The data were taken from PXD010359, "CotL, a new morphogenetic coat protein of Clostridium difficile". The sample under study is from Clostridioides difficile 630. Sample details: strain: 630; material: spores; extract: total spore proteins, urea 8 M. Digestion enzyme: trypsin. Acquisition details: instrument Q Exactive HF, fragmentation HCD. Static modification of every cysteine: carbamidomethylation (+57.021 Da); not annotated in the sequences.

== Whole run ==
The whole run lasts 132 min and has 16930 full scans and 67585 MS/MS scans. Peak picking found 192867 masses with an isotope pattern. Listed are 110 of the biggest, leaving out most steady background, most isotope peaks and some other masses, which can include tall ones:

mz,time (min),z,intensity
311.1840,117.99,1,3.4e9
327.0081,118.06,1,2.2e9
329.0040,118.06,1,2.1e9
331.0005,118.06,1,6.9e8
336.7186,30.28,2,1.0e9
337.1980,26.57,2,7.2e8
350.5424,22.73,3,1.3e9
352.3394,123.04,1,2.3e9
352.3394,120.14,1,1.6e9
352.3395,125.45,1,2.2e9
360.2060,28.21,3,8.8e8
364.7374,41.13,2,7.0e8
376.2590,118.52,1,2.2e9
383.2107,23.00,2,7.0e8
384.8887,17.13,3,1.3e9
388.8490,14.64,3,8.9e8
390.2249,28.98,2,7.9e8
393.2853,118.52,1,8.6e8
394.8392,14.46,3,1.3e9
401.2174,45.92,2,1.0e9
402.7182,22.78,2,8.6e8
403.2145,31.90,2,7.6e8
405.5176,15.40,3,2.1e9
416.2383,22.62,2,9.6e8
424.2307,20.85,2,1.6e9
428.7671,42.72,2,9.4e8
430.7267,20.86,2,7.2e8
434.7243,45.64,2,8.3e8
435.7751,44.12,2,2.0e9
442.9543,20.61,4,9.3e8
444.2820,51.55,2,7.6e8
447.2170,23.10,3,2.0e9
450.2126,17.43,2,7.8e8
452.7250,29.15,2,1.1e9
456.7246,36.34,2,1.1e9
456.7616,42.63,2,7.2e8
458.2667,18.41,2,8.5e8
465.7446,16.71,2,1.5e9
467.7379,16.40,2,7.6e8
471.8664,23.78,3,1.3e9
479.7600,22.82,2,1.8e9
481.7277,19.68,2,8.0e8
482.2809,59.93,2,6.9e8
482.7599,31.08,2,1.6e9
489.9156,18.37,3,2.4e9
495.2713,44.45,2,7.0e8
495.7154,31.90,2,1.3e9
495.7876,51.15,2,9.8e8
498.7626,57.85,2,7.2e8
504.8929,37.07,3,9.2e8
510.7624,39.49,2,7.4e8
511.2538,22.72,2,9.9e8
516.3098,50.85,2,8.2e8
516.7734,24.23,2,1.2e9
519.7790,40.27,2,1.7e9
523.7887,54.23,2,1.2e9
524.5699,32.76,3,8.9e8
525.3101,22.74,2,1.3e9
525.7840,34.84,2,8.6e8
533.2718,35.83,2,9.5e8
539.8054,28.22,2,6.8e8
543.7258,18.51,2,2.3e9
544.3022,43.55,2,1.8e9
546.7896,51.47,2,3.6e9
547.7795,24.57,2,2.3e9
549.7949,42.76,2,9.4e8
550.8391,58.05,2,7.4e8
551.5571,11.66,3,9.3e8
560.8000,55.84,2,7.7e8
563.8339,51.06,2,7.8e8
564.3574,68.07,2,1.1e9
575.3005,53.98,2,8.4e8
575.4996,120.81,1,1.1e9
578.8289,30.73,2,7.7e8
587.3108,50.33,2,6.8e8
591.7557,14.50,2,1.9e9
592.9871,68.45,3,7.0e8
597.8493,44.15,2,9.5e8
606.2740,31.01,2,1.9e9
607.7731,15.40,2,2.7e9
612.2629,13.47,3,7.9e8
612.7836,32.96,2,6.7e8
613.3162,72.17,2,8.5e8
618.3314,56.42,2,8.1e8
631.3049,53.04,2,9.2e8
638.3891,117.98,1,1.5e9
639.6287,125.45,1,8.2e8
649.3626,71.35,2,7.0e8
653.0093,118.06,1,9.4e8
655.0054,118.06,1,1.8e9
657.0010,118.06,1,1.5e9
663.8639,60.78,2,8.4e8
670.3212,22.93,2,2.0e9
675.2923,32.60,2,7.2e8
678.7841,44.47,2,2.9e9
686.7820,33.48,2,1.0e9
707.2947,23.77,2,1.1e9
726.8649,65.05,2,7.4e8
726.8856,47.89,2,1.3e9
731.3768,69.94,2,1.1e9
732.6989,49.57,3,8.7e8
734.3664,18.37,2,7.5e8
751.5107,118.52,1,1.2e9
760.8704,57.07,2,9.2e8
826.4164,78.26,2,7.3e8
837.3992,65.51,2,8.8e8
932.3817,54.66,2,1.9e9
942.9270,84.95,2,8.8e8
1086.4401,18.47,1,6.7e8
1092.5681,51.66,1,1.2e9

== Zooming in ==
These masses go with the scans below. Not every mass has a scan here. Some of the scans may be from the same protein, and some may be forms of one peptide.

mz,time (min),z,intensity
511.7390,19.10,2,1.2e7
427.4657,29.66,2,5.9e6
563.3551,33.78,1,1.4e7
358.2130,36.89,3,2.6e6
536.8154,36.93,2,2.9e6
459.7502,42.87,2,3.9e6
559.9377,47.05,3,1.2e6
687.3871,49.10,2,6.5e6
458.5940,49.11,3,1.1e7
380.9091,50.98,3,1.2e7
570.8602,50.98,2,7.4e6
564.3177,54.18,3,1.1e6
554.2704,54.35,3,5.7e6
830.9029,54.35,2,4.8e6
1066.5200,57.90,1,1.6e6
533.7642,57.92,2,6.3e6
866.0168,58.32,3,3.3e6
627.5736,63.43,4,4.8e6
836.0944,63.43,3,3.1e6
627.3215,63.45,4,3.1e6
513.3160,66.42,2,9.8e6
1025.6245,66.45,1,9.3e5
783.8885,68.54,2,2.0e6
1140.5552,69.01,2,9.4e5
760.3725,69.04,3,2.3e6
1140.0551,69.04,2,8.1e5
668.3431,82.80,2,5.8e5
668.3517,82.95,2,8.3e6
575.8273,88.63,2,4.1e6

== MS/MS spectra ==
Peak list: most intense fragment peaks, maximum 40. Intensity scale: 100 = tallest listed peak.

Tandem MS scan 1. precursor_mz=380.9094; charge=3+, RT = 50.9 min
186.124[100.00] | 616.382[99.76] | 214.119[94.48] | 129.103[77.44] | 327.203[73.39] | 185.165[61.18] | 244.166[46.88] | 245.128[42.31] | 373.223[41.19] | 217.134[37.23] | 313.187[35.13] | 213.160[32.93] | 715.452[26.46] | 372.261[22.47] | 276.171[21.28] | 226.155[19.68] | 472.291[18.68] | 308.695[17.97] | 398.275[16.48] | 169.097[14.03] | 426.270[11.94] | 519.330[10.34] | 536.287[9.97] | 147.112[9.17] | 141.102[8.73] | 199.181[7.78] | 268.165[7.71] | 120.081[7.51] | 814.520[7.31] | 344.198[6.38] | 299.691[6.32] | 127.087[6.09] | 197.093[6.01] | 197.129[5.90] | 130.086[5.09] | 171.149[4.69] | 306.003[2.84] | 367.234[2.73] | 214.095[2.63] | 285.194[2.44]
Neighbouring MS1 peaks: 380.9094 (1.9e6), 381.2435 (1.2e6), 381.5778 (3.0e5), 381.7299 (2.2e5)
Marked peaks: {"147.112": "y1 +K", "244.166": "y2 +P", "372.261": "y3 +K", "519.330": "y4 +F", "616.382": "y5 +P", "308.695": "y5++", "715.452": "y6 +V", "814.520": "y7 +V", "213.160": "b2 +IV", "327.203": "b3 +N", "426.270": "b4 +V", "129.103": "y1-H2O", "130.086": "y1-NH3", "226.155": "y2-H2O", "185.165": "a2", "398.275": "a4", "186.124": "int VN-CO", "197.129": "int VP", "214.119": "int VN", "217.134": "int PF-CO", "245.128": "int PF", "276.171": "int FK", "313.187": "int VNV", "344.198": "int VPF", "373.223": "int PFK", "472.291": "int VPFK", "120.081": "immonium F"}
Ranking:
1) IVNVVPFKPK	0.99

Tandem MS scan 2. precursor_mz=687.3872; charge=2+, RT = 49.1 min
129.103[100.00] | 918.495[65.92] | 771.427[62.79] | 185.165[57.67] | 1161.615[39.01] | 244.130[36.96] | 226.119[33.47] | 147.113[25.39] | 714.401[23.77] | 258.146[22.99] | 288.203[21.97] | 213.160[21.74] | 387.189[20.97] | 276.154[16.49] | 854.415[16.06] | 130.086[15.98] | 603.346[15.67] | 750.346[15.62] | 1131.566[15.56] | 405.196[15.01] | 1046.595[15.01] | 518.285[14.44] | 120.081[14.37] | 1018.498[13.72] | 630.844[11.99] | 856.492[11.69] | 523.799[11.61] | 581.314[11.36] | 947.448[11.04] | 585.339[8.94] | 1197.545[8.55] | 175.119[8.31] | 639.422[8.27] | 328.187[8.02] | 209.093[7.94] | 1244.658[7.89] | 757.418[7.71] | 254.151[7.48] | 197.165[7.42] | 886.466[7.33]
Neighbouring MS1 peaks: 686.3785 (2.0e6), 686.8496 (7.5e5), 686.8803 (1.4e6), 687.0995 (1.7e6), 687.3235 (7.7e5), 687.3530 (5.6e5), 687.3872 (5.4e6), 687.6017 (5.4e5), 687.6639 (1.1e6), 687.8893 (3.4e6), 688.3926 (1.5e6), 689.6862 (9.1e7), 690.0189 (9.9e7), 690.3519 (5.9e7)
Marked peaks: {"147.113": "y1 +K", "276.154": "y2 +E", "405.196": "y3 +E", "518.285": "y4 +I", "714.401": "y6 +PV", "771.427": "y7 +G", "918.495": "y8 +F", "1046.595": "y9 +K", "523.799": "y9++", "1161.615": "y10 +D", "581.314": "y10++", "630.844": "y11++ +V", "213.160": "b2 +IV", "328.187": "b3 +D", "603.346": "b5 +KF", "757.418": "b7 +GP", "856.492": "b8 +V", "129.103": "y1-H2O", "130.086": "y1-NH3", "258.146": "y2-H2O", "387.189": "y3-H2O", "585.339": "b5-H2O", "185.165": "a2", "244.130": "int DK", "254.151": "int GPV", "120.081": "immonium F"}
Ranking:
1) IVDKFGPVIEEK	0.99

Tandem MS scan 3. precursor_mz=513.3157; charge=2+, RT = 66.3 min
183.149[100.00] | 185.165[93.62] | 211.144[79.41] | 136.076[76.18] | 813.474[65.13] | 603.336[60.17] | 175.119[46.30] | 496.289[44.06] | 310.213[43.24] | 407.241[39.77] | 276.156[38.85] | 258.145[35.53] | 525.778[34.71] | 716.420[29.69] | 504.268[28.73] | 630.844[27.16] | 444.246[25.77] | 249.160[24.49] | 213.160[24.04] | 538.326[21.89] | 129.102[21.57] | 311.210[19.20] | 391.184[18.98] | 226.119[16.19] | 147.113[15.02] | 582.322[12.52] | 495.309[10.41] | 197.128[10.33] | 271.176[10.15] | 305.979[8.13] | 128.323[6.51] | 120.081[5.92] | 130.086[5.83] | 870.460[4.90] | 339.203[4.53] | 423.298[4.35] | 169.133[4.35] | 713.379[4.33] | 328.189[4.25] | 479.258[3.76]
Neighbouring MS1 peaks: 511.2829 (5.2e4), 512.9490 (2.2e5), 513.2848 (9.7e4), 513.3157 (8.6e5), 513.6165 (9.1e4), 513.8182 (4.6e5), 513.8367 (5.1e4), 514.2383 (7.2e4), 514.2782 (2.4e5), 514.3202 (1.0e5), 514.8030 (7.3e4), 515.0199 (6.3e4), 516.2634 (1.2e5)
Marked peaks: {"147.113": "y1 +K", "276.156": "y2 +E", "391.184": "y3 +D", "504.268": "y4 +I", "603.336": "y5 +V", "716.420": "y6 +L", "813.474": "y7 +P", "407.241": "y7++", "213.160": "b2 +VI", "310.213": "b3 +P", "423.298": "b4 +L", "129.102": "y1-H2O", "130.086": "y1-NH3", "258.145": "y2-H2O", "185.165": "a2", "183.149": "int IP-CO", "211.144": "int IP", "328.189": "int VID", "538.326": "int PLVID"}
Ranking:
1) VIPLVIDEK	0.99

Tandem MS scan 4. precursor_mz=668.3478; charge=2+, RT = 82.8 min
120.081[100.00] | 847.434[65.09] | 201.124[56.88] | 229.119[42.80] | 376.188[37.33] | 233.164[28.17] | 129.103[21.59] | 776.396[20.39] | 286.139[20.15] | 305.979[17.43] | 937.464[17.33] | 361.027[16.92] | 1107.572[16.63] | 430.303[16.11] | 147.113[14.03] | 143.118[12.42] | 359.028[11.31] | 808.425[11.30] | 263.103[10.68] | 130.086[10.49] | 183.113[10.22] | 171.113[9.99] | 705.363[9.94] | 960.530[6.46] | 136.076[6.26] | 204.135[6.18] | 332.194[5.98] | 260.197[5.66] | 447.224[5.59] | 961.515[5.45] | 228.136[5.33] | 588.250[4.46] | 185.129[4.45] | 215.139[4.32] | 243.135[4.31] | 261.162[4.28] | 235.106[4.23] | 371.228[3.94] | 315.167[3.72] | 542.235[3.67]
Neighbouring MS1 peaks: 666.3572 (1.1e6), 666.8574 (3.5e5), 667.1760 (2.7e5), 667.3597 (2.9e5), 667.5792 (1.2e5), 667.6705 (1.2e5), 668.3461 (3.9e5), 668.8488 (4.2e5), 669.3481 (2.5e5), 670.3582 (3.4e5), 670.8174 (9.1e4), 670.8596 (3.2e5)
Marked peaks: {"147.113": "y1 +K", "260.197": "y2 +L", "430.303": "y4 +GL", "705.363": "y6 +CD", "776.396": "y7 +A", "847.434": "y8 +A", "960.530": "y9 +I", "229.119": "b2 +ID", "376.188": "b3 +F", "129.103": "y1-H2O", "130.086": "y1-NH3", "201.124": "a2", "143.118": "int GL-CO", "171.113": "int GL", "185.129": "int IA", "233.164": "int FI-CO", "235.106": "int DF-CO", "261.162": "int FI", "263.103": "int DF", "286.139": "int DGL", "447.224": "int DFIA", "120.081": "immonium F"}
Ranking:
1) IDFIAACDGLLK	0.90

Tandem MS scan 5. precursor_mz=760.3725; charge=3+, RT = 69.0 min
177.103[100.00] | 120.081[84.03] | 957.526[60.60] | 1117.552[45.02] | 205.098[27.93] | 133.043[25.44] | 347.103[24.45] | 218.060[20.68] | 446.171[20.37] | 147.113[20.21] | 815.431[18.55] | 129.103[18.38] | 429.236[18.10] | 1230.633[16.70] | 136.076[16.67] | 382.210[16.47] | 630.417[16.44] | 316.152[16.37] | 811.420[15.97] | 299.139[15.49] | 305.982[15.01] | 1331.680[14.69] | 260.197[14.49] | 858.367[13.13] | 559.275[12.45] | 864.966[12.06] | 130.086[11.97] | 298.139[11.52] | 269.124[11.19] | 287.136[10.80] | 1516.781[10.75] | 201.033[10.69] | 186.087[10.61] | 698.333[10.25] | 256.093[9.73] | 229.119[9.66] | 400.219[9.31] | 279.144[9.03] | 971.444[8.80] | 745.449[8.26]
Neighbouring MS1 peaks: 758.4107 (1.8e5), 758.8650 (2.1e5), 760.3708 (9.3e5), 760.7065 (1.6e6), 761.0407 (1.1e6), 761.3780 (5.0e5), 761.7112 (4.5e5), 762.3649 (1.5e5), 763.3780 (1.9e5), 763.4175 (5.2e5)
Marked peaks: {"147.113": "y1 +K", "260.197": "y2 +I", "630.417": "y5 +KEI", "745.449": "y6 +D", "957.526": "y8 +PD", "1117.552": "y9 +C", "559.275": "y9++", "1230.633": "y10 +I", "1331.680": "y11 +T", "1516.781": "y13 +GQ", "815.431": "y14++ +I", "864.966": "y15++ +V", "205.098": "b2 +GF", "129.103": "y1-H2O", "130.086": "y1-NH3", "177.103": "a2", "186.087": "int GQ", "218.060": "int GC", "229.119": "int EV", "269.124": "int GQT-H2O", "287.136": "int GQT", "347.103": "int GCE", "400.219": "int IGQT", "446.171": "int GCEV", "698.333": "int PDDKEI", "120.081": "immonium F", "133.043": "immonium C(cam)"}
Ranking:
1) GFGCEVIGQTICPDDKEIIK	0.99

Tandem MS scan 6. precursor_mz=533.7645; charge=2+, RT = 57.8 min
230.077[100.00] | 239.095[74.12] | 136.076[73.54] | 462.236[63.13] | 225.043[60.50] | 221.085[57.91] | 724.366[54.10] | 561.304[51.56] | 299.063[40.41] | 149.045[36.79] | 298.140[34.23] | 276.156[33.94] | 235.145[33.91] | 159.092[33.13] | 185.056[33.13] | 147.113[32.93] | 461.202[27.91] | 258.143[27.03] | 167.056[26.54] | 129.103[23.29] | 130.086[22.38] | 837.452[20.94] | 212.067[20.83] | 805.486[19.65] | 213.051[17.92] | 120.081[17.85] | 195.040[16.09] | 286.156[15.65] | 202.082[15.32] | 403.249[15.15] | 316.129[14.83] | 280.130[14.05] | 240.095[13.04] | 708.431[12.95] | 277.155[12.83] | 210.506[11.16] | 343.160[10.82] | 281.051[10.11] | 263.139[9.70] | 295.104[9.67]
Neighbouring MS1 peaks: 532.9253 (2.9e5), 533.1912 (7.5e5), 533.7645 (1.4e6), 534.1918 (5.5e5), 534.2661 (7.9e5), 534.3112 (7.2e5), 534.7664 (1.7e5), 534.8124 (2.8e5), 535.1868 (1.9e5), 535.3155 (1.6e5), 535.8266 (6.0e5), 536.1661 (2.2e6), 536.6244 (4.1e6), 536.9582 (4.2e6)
Marked peaks: {"147.113": "y1 +K", "276.156": "y2 +E", "462.236": "y3 +W", "561.304": "y4 +V", "724.366": "y5 +Y", "837.452": "y6 +L", "230.077": "b2 +DN", "343.160": "b3 +L", "129.103": "y1-H2O", "130.086": "y1-NH3", "258.143": "y2-H2O", "212.067": "b2-H2O", "213.051": "b2-NH3", "202.082": "a2", "235.145": "int YV-CO", "263.139": "int YV", "277.155": "int LY", "286.156": "int VW", "316.129": "int WE", "136.076": "immonium Y", "159.092": "immonium W"}
Ranking:
1) DNLYVWEK	0.99

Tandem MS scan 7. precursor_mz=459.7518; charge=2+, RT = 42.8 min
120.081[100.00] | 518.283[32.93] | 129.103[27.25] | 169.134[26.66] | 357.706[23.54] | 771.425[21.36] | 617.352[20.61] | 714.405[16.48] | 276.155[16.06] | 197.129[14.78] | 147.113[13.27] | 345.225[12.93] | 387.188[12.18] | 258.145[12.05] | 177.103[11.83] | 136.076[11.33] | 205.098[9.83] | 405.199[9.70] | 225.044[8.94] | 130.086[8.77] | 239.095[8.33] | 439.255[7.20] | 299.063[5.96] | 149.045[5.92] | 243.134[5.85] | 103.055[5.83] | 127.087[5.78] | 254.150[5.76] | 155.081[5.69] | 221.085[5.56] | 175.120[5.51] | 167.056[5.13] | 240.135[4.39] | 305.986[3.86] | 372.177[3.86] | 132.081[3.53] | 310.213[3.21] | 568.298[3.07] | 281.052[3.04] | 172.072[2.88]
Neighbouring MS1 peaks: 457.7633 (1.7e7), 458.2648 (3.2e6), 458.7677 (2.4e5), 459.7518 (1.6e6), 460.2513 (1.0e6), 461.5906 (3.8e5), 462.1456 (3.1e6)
Relative to scan 2, this peptide measures about 455.27 Da lighter. Shared peaks include that scan's y1, y2, y3, y4, y6 and y7.
Marked peaks: {"147.113": "y1 +K", "276.155": "y2 +E", "405.199": "y3 +E", "518.283": "y4 +I", "617.352": "y5 +V", "714.405": "y6 +P", "357.706": "y6++", "771.425": "y7 +G", "205.098": "b2 +FG", "129.103": "y1-H2O", "130.086": "y1-NH3", "258.145": "y2-H2O", "387.188": "y3-H2O", "177.103": "a2", "127.087": "int GP-CO", "155.081": "int GP", "169.134": "int PV-CO", "197.129": "int PV", "243.134": "int IE", "254.150": "int GPV", "310.213": "int PVI", "372.177": "int IEE", "439.255": "int PVIE", "568.298": "int PVIEE", "120.081": "immonium F"}
Ranking:
1) FGPVIEEK	0.99

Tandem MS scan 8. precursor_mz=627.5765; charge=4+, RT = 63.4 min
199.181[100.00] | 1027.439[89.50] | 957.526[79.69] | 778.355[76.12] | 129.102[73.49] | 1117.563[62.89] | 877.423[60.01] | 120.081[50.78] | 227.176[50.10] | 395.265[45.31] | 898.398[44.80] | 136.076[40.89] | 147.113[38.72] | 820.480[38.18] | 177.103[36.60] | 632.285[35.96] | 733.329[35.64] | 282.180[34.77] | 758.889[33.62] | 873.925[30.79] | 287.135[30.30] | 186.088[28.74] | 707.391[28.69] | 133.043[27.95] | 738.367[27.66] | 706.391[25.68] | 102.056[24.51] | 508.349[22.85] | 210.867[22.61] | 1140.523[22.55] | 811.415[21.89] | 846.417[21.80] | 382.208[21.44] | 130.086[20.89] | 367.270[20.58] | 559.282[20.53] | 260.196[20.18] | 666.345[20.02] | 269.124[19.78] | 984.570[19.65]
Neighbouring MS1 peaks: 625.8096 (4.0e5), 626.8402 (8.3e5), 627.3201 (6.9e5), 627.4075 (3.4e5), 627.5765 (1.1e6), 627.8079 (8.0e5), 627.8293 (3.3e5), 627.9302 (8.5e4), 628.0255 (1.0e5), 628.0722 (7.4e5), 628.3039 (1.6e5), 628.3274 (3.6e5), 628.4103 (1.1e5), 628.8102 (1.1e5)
Marked peaks: {"147.113": "y1 +K", "260.196": "y2 +I", "957.526": "y8", "1117.563": "y9 +C", "559.282": "y9++", "666.345": "y11++ +TI", "758.889": "y13++ +GQ", "778.355": "b7", "877.423": "b8 +V", "129.102": "y1-H2O", "130.086": "y1-NH3", "632.285": "b6-NH3", "269.124": "int GQT-H2O", "287.135": "int GQT", "102.056": "immonium E", "120.081": "immonium F", "133.043": "immonium C(cam)"}
Ranking:
1) VKGFGCEVIGQTICPDDKEIIK as its M+1 isotope	0.90

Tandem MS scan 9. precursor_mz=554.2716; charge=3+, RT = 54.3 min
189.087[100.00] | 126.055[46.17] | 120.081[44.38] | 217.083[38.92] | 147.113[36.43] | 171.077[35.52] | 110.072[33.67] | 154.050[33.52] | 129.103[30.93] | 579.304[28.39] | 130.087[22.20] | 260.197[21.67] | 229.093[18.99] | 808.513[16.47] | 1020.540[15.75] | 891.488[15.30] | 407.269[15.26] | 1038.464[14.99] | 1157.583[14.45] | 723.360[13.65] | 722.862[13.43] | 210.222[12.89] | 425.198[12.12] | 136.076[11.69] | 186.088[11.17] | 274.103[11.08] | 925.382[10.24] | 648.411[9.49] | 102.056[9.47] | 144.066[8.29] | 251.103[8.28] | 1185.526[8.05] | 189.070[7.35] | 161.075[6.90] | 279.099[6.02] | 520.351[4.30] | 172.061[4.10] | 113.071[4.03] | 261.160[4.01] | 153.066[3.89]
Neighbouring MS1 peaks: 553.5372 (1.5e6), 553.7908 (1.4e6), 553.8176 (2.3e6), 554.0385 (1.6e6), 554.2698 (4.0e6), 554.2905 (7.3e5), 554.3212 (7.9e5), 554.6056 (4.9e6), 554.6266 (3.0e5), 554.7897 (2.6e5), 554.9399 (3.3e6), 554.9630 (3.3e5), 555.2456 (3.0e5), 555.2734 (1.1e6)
Marked peaks: {"147.113": "y1 +K", "260.197": "y2 +L", "407.269": "y3 +F", "520.351": "y4 +L", "648.411": "y6 +GA", "891.488": "y8 +NE", "1020.540": "y9 +E", "1157.583": "y10 +H", "579.304": "y10++", "722.862": "y13++ +GMV", "217.083": "b2 +SE", "274.103": "b3 +G", "129.103": "y1-H2O", "130.087": "y1-NH3", "189.087": "a2", "161.075": "int GM-CO", "189.070": "int GM", "261.160": "int LF", "425.198": "int GMVH", "102.056": "immonium E", "110.072": "immonium H", "120.081": "immonium F", "723.360": "y13++ isotope"}
Ranking:
1) SEGMVHENEGALFLK	0.99

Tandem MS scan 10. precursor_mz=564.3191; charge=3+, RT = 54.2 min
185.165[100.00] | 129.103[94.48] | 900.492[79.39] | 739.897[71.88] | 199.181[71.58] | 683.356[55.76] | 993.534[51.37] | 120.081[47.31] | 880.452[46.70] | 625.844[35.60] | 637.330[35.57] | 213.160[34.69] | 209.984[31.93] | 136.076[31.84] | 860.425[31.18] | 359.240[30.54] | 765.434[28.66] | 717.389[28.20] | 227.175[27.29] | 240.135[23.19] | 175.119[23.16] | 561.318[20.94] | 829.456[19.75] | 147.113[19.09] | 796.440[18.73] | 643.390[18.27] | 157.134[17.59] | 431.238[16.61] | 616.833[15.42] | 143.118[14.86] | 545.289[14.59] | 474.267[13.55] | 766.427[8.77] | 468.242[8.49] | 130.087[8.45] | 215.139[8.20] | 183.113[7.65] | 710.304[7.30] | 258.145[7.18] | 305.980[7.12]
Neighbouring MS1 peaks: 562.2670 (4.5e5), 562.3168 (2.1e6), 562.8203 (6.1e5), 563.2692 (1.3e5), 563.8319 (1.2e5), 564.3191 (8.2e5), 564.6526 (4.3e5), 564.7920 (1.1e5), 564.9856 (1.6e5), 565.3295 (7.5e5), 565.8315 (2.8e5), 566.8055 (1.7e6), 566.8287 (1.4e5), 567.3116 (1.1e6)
Marked peaks: {"175.119": "y1 +R", "359.240": "y3 +IA", "474.267": "y4 +D", "637.330": "y5 +Y", "880.452": "y7 +DK", "993.534": "y8 +L", "561.318": "y9++ +K", "625.844": "y10++ +E", "683.356": "y11++ +D", "739.897": "y12++ +I", "796.440": "y13++ +L", "213.160": "b2 +VL", "616.833": "y10-H2O++", "185.165": "a2", "199.181": "int LI-CO", "227.175": "int LI", "240.135": "int EK-H2O", "258.145": "int EK", "136.076": "immonium Y"}
Ranking:
1) VLIDEKLDKYDIAR	0.99

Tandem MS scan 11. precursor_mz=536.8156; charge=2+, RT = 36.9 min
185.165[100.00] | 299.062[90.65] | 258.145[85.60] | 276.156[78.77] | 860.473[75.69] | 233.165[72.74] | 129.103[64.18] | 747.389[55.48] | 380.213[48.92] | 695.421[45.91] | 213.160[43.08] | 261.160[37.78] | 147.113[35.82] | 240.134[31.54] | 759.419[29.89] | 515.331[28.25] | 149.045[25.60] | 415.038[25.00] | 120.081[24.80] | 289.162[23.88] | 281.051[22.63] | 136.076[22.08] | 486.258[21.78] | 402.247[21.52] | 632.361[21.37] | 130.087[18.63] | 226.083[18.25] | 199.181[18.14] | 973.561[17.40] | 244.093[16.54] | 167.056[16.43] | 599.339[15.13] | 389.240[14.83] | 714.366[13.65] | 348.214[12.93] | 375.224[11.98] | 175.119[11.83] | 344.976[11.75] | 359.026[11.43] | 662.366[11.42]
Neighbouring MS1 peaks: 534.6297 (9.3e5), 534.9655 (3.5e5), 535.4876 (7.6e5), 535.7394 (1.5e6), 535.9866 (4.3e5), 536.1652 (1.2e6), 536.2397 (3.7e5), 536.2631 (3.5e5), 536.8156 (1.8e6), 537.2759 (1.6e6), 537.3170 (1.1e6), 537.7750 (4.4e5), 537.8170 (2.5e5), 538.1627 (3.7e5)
Marked peaks: {"147.113": "y1 +K", "375.224": "y3 +LD", "632.361": "y5 +EK", "747.389": "y6 +D", "860.473": "y7 +I", "973.561": "y8 +L", "213.160": "b2 +VL", "129.103": "y1-H2O", "130.087": "y1-NH3", "185.165": "a2", "486.258": "int IDEK"}
Ranking:
1) VLIDEKLDK	0.99
Another precursor seems to contribute: ENAPM[Oxidation]IIGGR (2+), giving y1 175.119, b2 244.093, y3 289.162, y4 402.247, y5 515.331, y6 662.366, y7 759.419

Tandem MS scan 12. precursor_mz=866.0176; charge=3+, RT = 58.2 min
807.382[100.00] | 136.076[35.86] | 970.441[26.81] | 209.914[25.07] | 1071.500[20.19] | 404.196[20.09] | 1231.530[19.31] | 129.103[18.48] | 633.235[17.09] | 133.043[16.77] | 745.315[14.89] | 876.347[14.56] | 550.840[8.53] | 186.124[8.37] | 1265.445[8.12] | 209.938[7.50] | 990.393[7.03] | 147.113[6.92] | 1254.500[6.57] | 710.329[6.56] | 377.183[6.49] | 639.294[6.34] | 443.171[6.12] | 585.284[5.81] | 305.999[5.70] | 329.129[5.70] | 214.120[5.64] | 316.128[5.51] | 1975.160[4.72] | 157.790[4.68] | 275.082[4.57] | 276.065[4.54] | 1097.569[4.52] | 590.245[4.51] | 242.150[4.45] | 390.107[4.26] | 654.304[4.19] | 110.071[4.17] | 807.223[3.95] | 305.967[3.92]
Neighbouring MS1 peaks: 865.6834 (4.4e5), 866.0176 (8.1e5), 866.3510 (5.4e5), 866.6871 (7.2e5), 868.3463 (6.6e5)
Marked peaks: {"147.113": "y1 +K", "639.294": "y5", "710.329": "y6 +A", "807.382": "y7 +P", "404.196": "y7++", "970.441": "y8 +Y", "1071.500": "y9 +T", "1231.530": "y10 +C", "585.284": "b6", "745.315": "b7 +C", "876.347": "b8 +M", "990.393": "b9 +N", "1265.445": "b11 +CD", "633.235": "b11++", "129.103": "y1-H2O", "275.082": "int NC", "276.065": "int CD", "329.129": "int PAC", "390.107": "int NCD", "443.171": "int PACN", "110.071": "immonium H", "133.043": "immonium C(cam)", "136.076": "immonium Y"}
Ranking:
1) YGHGGLCMNCDVCTYPACNFAK as its M+1 isotope	0.99

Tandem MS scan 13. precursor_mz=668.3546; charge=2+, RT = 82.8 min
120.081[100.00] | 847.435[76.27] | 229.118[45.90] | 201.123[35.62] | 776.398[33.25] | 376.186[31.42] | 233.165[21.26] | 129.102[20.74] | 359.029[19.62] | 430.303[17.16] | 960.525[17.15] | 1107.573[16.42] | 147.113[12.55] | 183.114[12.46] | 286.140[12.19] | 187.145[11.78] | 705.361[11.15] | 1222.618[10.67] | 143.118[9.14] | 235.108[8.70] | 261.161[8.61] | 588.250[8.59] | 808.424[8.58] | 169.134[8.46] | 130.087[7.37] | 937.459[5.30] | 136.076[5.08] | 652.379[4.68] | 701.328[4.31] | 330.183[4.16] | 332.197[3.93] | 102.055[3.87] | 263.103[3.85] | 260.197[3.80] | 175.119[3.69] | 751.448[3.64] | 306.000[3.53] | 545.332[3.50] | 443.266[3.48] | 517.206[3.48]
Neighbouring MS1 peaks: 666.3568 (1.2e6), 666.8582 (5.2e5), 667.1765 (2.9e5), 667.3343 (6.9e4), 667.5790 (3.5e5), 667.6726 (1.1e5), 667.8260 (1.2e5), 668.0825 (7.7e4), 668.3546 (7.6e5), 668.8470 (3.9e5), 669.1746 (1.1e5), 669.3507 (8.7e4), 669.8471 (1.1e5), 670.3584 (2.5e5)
The same precursor as scan 4 and at about the same time. Recurring here: that scan's b3, y1, y2, y4, y6, y7, y8 and y9.
Marked peaks: {"147.113": "y1 +K", "260.197": "y2 +L", "430.303": "y4 +GL", "545.332": "y5 +D", "705.361": "y6 +C", "776.398": "y7 +A", "847.435": "y8 +A", "960.525": "y9 +I", "1222.618": "y11 +DF", "229.118": "b2 +ID", "376.186": "b3 +F", "129.102": "y1-H2O", "130.087": "y1-NH3", "201.123": "a2", "233.165": "int FI-CO", "235.108": "int DF-CO", "261.161": "int FI", "263.103": "int DF", "286.140": "int DGL", "332.197": "int FIA", "120.081": "immonium F"}
Ranking:
1) IDFIAACDGLLK	0.99

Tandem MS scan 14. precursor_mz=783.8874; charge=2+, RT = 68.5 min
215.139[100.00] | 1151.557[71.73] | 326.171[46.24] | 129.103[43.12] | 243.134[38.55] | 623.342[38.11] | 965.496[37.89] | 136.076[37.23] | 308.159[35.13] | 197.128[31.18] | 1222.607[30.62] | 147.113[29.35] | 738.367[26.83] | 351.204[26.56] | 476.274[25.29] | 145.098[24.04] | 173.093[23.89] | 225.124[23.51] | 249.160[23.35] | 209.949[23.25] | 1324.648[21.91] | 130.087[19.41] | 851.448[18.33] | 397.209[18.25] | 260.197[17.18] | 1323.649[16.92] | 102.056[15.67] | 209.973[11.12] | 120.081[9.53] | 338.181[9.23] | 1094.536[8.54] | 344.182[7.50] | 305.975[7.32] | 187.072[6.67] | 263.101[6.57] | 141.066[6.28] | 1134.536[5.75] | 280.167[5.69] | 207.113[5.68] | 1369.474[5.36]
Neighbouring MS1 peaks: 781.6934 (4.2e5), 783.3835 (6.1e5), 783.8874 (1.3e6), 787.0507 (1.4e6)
Marked peaks: {"147.113": "y1 +K", "260.197": "y2 +I", "476.274": "y4 +SE", "623.342": "y5 +F", "738.367": "y6 +D", "851.448": "y7 +L", "965.496": "y8 +N", "1094.536": "y9 +E", "1151.557": "y10 +G", "1222.607": "y11 +A", "1323.649": "y12 +T", "243.134": "b2 +EL", "344.182": "b3 +T", "129.103": "y1-H2O", "130.087": "y1-NH3", "1134.536": "y10-NH3", "225.124": "b2-H2O", "326.171": "b3-H2O", "397.209": "b4-H2O", "102.056": "a1", "215.139": "a2", "145.098": "int TA-CO", "173.093": "int TA", "187.072": "int GE", "263.101": "int DF", "120.081": "immonium F", "1324.648": "y12 isotope"}
Ranking:
1) ELTAGENLDFSEIK as its M+1 isotope	0.99

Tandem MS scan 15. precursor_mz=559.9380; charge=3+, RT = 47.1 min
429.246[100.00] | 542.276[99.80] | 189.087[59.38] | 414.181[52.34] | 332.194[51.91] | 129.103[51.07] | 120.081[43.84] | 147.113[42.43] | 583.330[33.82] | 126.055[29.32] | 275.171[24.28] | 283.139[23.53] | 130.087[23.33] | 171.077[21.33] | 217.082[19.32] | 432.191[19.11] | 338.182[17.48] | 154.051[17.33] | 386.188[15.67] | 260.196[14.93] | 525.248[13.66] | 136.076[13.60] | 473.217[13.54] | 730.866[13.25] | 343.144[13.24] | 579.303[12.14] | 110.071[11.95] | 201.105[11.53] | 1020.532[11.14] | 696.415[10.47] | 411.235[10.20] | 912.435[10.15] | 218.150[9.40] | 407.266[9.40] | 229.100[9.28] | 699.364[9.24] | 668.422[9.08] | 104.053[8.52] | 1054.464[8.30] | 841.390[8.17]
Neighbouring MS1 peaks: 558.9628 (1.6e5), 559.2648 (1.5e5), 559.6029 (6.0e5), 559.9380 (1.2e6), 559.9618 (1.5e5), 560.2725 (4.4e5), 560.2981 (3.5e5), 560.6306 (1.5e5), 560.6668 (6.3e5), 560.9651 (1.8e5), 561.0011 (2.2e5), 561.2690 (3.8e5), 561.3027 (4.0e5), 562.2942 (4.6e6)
Marked peaks: {"147.113": "y1 +K", "260.196": "y2 +L", "407.266": "y3 +F", "1020.532": "y9", "579.303": "y10++ +H", "730.866": "y13++ +GM[Oxidation]V", "217.082": "b2 +SE", "129.103": "y1-H2O", "130.087": "y1-NH3", "189.087": "a2", "104.053": "immonium M", "110.071": "immonium H", "120.081": "immonium F"}
Ranking:
1) SEGM[Oxidation]VHENEGALFLK as its M+1 isotope	0.90

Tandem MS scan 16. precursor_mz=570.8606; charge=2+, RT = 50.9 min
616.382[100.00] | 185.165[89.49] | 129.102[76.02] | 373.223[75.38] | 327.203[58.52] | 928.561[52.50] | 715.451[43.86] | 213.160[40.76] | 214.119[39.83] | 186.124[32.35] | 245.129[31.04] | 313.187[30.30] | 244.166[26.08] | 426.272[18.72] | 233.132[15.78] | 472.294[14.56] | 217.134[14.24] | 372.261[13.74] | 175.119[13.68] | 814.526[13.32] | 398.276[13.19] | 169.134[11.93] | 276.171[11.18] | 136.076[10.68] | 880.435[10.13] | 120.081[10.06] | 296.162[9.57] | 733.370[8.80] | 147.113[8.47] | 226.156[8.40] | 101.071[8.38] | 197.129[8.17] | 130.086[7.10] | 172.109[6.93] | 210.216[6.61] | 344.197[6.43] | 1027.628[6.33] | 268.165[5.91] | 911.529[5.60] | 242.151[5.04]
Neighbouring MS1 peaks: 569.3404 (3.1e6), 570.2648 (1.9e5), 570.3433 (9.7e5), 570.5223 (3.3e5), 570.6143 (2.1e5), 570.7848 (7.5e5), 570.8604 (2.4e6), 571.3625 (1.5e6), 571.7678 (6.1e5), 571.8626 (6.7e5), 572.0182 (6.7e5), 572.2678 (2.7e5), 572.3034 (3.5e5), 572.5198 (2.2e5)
The same neutral mass as scan 1, at another charge and at about the same time. Shared peaks include that scan's b3, b4, y1, y2, y3, y5, y6 and y7.
Marked peaks: {"147.113": "y1 +K", "244.166": "y2 +P", "372.261": "y3 +K", "616.382": "y5 +PF", "715.451": "y6 +V", "814.526": "y7 +V", "928.561": "y8 +N", "1027.628": "y9 +V", "213.160": "b2 +IV", "327.203": "b3 +N", "426.272": "b4 +V", "129.102": "y1-H2O", "130.086": "y1-NH3", "226.156": "y2-H2O", "911.529": "y8-NH3", "185.165": "a2", "398.276": "a4", "169.134": "int VP-CO", "186.124": "int VN-CO", "197.129": "int VP", "214.119": "int VN", "217.134": "int PF-CO", "245.129": "int PF", "276.171": "int FK", "313.187": "int VNV", "344.197": "int VPF", "373.223": "int PFK", "472.294": "int VPFK", "120.081": "immonium F"}
Ranking:
1) IVNVVPFKPK	0.99

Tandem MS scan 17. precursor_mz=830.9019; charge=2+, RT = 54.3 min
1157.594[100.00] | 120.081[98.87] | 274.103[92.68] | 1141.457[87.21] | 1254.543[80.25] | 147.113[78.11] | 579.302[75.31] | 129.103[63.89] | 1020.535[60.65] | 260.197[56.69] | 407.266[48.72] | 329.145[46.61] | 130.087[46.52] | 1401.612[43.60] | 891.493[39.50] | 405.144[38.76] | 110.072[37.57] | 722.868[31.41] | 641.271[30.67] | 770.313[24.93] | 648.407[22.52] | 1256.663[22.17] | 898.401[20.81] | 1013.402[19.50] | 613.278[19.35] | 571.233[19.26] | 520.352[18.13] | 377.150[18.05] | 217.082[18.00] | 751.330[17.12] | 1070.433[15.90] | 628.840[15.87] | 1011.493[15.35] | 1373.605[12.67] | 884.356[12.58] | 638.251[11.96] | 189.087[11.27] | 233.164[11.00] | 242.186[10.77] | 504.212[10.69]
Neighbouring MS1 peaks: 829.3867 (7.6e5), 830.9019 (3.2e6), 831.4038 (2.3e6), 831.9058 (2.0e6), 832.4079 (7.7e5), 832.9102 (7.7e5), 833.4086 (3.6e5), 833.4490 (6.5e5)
The same neutral mass as scan 9, in a different charge state and at about the same time. Recurring here: scan 9's y3, y4, y6, y8, y9, y10, y10++ and y13++.
Marked peaks: {"147.113": "y1 +K", "260.197": "y2 +L", "407.266": "y3 +F", "520.352": "y4 +L", "648.407": "y6 +GA", "891.493": "y8 +NE", "1020.535": "y9 +E", "1157.594": "y10 +H", "579.302": "y10++", "1256.663": "y11 +V", "628.840": "y11++", "722.868": "y13++ +GM", "217.082": "b2 +SE", "274.103": "b3 +G", "405.144": "b4 +M", "504.212": "b5 +V", "641.271": "b6 +H", "770.313": "b7 +E", "884.356": "b8 +N", "1013.402": "b9 +E", "1141.457": "b11 +GA", "571.233": "b11++", "1254.543": "b12 +L", "1401.612": "b13 +F", "129.103": "y1-H2O", "130.087": "y1-NH3", "242.186": "y2-H2O", "189.087": "a2", "377.150": "a4", "613.278": "a6", "110.072": "immonium H", "120.081": "immonium F"}
Ranking:
1) SEGMVHENEGALFLK	0.99

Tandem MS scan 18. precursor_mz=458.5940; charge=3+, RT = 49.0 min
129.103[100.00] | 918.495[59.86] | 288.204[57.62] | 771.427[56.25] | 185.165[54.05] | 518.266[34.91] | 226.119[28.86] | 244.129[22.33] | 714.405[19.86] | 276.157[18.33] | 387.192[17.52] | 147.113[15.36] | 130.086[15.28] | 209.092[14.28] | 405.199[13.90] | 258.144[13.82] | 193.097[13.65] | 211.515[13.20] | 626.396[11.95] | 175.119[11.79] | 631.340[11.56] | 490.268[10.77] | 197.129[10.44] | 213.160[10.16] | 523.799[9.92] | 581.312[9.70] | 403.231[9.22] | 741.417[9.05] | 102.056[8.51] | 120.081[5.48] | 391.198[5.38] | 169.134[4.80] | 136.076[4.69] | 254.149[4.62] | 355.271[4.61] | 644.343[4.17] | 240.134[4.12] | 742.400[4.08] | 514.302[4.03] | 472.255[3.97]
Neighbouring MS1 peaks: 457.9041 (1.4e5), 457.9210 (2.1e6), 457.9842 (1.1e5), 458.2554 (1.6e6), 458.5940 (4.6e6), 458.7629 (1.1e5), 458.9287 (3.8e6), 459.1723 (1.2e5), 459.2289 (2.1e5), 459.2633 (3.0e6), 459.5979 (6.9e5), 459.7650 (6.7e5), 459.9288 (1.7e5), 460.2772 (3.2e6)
Same neutral mass as scan 2, at another charge and at about the same time. The peaks in common include that scan's y1, y2, y3, y6, y7, y8, y9++ and y10++.
Marked peaks: {"147.113": "y1 +K", "276.157": "y2 +E", "405.199": "y3 +E", "714.405": "y6 +PVI", "771.427": "y7 +G", "918.495": "y8 +F", "523.799": "y9++ +K", "581.312": "y10++ +D", "213.160": "b2 +IV", "129.103": "y1-H2O", "130.086": "y1-NH3", "258.144": "y2-H2O", "387.192": "y3-H2O", "185.165": "a2", "169.134": "int PV-CO", "197.129": "int PV", "244.129": "int DK", "254.149": "int GPV", "391.198": "int DKF", "490.268": "int VDKF", "102.056": "immonium E", "120.081": "immonium F"}
Ranking:
1) IVDKFGPVIEEK	0.99

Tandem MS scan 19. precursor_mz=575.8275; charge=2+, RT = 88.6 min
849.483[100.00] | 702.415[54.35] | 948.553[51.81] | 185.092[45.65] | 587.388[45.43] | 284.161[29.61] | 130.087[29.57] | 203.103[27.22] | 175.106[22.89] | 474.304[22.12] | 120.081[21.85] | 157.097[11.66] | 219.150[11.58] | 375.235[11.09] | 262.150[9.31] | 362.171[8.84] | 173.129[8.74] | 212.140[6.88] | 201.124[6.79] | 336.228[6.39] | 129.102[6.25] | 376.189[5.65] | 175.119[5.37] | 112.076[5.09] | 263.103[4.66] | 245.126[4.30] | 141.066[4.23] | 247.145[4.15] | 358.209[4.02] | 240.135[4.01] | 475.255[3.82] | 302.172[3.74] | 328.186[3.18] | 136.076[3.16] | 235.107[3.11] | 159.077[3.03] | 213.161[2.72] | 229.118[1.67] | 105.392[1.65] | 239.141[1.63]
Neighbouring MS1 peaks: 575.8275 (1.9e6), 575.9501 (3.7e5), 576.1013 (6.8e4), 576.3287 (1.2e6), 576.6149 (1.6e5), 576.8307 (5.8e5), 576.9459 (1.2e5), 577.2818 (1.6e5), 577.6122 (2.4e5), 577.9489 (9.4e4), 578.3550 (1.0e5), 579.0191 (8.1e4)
Marked peaks: {"175.119": "y1 +R", "262.150": "y2 +S", "375.235": "y3 +L", "474.304": "y4 +V", "587.388": "y5 +I", "702.415": "y6 +D", "849.483": "y7 +F", "948.553": "y8 +V", "203.103": "b2 +TT", "302.172": "b3 +V", "245.126": "y2-NH3", "358.209": "y3-NH3", "185.092": "b2-H2O", "284.161": "b3-H2O", "175.106": "a2", "173.129": "int TV-CO", "201.124": "int TV", "213.161": "int IV", "219.150": "int VF-CO", "229.118": "int DI", "235.107": "int FD-CO", "247.145": "int VF", "263.103": "int FD", "328.186": "int DIV", "362.171": "int VFD", "376.189": "int FDI", "475.255": "int VFDI", "120.081": "immonium F"}
Ranking:
1) TTVFDIVLSR	0.99

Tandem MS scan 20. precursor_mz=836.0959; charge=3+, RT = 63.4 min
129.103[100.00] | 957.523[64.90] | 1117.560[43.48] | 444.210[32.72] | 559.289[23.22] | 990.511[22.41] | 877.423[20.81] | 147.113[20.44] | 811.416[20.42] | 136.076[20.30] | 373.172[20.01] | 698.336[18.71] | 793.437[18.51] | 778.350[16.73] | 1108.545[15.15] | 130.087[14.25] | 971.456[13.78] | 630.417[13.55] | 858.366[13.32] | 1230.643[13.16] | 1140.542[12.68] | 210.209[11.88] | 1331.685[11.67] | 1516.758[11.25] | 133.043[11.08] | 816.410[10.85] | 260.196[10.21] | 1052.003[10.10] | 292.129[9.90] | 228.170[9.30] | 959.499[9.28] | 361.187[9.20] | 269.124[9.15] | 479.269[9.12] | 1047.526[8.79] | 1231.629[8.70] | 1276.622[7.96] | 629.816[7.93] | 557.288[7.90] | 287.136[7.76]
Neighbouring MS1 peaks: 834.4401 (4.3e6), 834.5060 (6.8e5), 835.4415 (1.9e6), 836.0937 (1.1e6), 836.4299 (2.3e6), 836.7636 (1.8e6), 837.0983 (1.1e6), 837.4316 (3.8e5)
Compared with scan 5, this peptide measures about 227.17 Da heavier. The peaks in common include that scan's y2, y5, y8, y9, y9++, y10, y11 and y13.
Marked peaks: {"147.113": "y1 +K", "260.196": "y2 +I", "630.417": "y5 +KEI", "957.523": "y8 +PDD", "479.269": "y8++", "1117.560": "y9 +C", "559.289": "y9++", "1230.643": "y10 +I", "1331.685": "y11 +T", "1516.758": "y13 +GQ", "228.170": "b2 +VK", "778.350": "b7", "877.423": "b8 +V", "990.511": "b9 +I", "1047.526": "b10 +G", "1276.622": "b12 +QT", "129.103": "y1-H2O", "130.087": "y1-NH3", "629.816": "b12-H2O++", "269.124": "int GQT-H2O", "287.136": "int GQT", "373.172": "int DKE", "698.336": "int PDDKEI", "133.043": "immonium C(cam)"}
Ranking:
1) VKGFGCEVIGQTICPDDKEIIK	0.99

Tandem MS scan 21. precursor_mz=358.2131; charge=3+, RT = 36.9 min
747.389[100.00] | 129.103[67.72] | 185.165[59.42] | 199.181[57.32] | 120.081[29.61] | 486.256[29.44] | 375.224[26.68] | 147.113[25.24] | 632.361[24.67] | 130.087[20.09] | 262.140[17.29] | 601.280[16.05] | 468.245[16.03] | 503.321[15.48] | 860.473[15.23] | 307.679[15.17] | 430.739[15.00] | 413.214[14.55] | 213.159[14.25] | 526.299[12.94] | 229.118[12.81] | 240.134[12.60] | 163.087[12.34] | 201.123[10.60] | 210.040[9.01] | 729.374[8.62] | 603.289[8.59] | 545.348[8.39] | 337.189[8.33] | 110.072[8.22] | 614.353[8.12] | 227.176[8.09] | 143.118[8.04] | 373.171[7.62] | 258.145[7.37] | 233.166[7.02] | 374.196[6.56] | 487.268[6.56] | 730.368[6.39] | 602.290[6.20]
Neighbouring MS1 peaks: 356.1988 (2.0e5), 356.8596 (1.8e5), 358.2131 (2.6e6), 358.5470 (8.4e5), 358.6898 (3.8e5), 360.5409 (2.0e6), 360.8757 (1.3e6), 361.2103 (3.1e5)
The same neutral mass as scan 11, in a different charge state and at about the same time. Recurring here: scan 11's b2, y1, y3, y5, y6 and y7.
Marked peaks: {"147.113": "y1 +K", "262.140": "y2 +D", "375.224": "y3 +L", "503.321": "y4 +K", "632.361": "y5 +E", "747.389": "y6 +D", "374.196": "y6++", "860.473": "y7 +I", "430.739": "y7++", "213.159": "b2 +VL", "129.103": "y1-H2O", "130.087": "y1-NH3", "614.353": "y5-H2O", "307.679": "y5-H2O++", "729.374": "y6-H2O", "730.368": "y6-NH3", "185.165": "a2", "199.181": "int LI-CO", "201.123": "int ID-CO", "227.176": "int LI", "229.118": "int ID", "240.134": "int EK-H2O", "258.145": "int EK", "373.171": "int DEK", "486.256": "int IDEK"}
Ranking:
1) VLIDEKLDK	0.99

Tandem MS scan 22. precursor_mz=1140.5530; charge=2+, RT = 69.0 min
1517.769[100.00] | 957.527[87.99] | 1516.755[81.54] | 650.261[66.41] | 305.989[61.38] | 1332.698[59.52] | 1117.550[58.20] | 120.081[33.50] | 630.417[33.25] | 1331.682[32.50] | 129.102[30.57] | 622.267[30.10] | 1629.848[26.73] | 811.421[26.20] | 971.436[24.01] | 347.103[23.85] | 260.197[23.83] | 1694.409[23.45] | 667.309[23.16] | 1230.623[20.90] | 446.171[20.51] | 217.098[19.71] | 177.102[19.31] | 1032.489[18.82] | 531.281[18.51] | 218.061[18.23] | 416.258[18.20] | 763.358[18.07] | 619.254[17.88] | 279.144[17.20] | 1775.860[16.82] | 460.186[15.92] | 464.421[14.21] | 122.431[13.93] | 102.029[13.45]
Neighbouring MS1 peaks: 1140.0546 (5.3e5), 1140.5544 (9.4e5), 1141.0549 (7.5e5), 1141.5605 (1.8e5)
Marked peaks: {"260.197": "y2 +IK", "630.417": "y5 +KEI", "957.527": "y8 +PDD", "1117.550": "y9 +C", "1230.623": "y10 +I", "1331.682": "y11 +T", "1516.755": "y13 +GQ", "1629.848": "y14 +I", "650.261": "b6", "763.358": "b7 +I", "129.102": "y1-H2O", "177.102": "a2", "622.267": "a6", "218.061": "int GC", "347.103": "int GCE", "446.171": "int GCEV", "120.081": "immonium F", "1517.769": "y13 isotope"}
Ranking:
1) GFGCEVIGQTICPDDKEIIK as its M+1 isotope	0.90

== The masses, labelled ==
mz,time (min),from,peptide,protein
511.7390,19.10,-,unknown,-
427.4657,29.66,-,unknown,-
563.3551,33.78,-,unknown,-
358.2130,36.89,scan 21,VLIDEKLDK,Molybdopterin molybdenumtransferase (Q188D6)
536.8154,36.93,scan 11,VLIDEKLDK,Molybdopterin molybdenumtransferase (Q188D6)
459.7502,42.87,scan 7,FGPVIEEK,Molybdopterin molybdenumtransferase (Q188D6)
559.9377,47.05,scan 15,SEGM[Oxidation]VHENEGALFLK as its M+1 isotope,Molybdopterin molybdenumtransferase (Q188D6)
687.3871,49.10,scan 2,IVDKFGPVIEEK,Molybdopterin molybdenumtransferase (Q188D6)
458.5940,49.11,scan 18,IVDKFGPVIEEK,Molybdopterin molybdenumtransferase (Q188D6)
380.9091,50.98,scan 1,IVNVVPFKPK,Molybdopterin molybdenumtransferase (Q188D6)
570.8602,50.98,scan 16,IVNVVPFKPK,Molybdopterin molybdenumtransferase (Q188D6)
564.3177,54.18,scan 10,VLIDEKLDKYDIAR,Molybdopterin molybdenumtransferase (Q188D6)
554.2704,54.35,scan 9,SEGMVHENEGALFLK,Molybdopterin molybdenumtransferase (Q188D6)
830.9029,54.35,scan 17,SEGMVHENEGALFLK,Molybdopterin molybdenumtransferase (Q188D6)
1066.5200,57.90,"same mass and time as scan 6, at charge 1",DNLYVWEK,Molybdopterin molybdenumtransferase (Q188D6)
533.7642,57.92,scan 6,DNLYVWEK,Molybdopterin molybdenumtransferase (Q188D6)
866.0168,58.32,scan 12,YGHGGLCMNCDVCTYPACNFAK as its M+1 isotope,Molybdopterin molybdenumtransferase (Q188D6)
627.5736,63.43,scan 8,VKGFGCEVIGQTICPDDKEIIK as its M+1 isotope,Molybdopterin molybdenumtransferase (Q188D6)
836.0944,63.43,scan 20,VKGFGCEVIGQTICPDDKEIIK,Molybdopterin molybdenumtransferase (Q188D6)
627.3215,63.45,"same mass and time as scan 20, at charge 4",VKGFGCEVIGQTICPDDKEIIK,Molybdopterin molybdenumtransferase (Q188D6)
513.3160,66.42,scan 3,VIPLVIDEK,Molybdopterin molybdenumtransferase (Q188D6)
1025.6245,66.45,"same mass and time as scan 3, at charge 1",VIPLVIDEK,Molybdopterin molybdenumtransferase (Q188D6)
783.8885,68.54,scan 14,ELTAGENLDFSEIK as its M+1 isotope,Molybdopterin molybdenumtransferase (Q188D6)
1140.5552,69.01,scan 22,GFGCEVIGQTICPDDKEIIK as its M+1 isotope,Molybdopterin molybdenumtransferase (Q188D6)
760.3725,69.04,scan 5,GFGCEVIGQTICPDDKEIIK,Molybdopterin molybdenumtransferase (Q188D6)
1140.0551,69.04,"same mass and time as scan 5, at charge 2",GFGCEVIGQTICPDDKEIIK,Molybdopterin molybdenumtransferase (Q188D6)
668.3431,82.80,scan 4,IDFIAACDGLLK,Molybdopterin molybdenumtransferase (Q188D6)
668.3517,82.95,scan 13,IDFIAACDGLLK,Molybdopterin molybdenumtransferase (Q188D6)
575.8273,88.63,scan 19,TTVFDIVLSR,Molybdopterin molybdenumtransferase (Q188D6)

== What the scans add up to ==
- Scans 1, 2, 3, 4, 5, 6, 7, 8, 9, 10, 11, 12, 13, 14, 15, 16, 17, 18, 19, 20, 21 and 22: 14 peptides of Molybdopterin molybdenumtransferase (CD630_20690, Q188D6). These scans cover residues 51-87, 91-102, 139-147, 161-170, 186-219 and 293-338 of its 339 residues.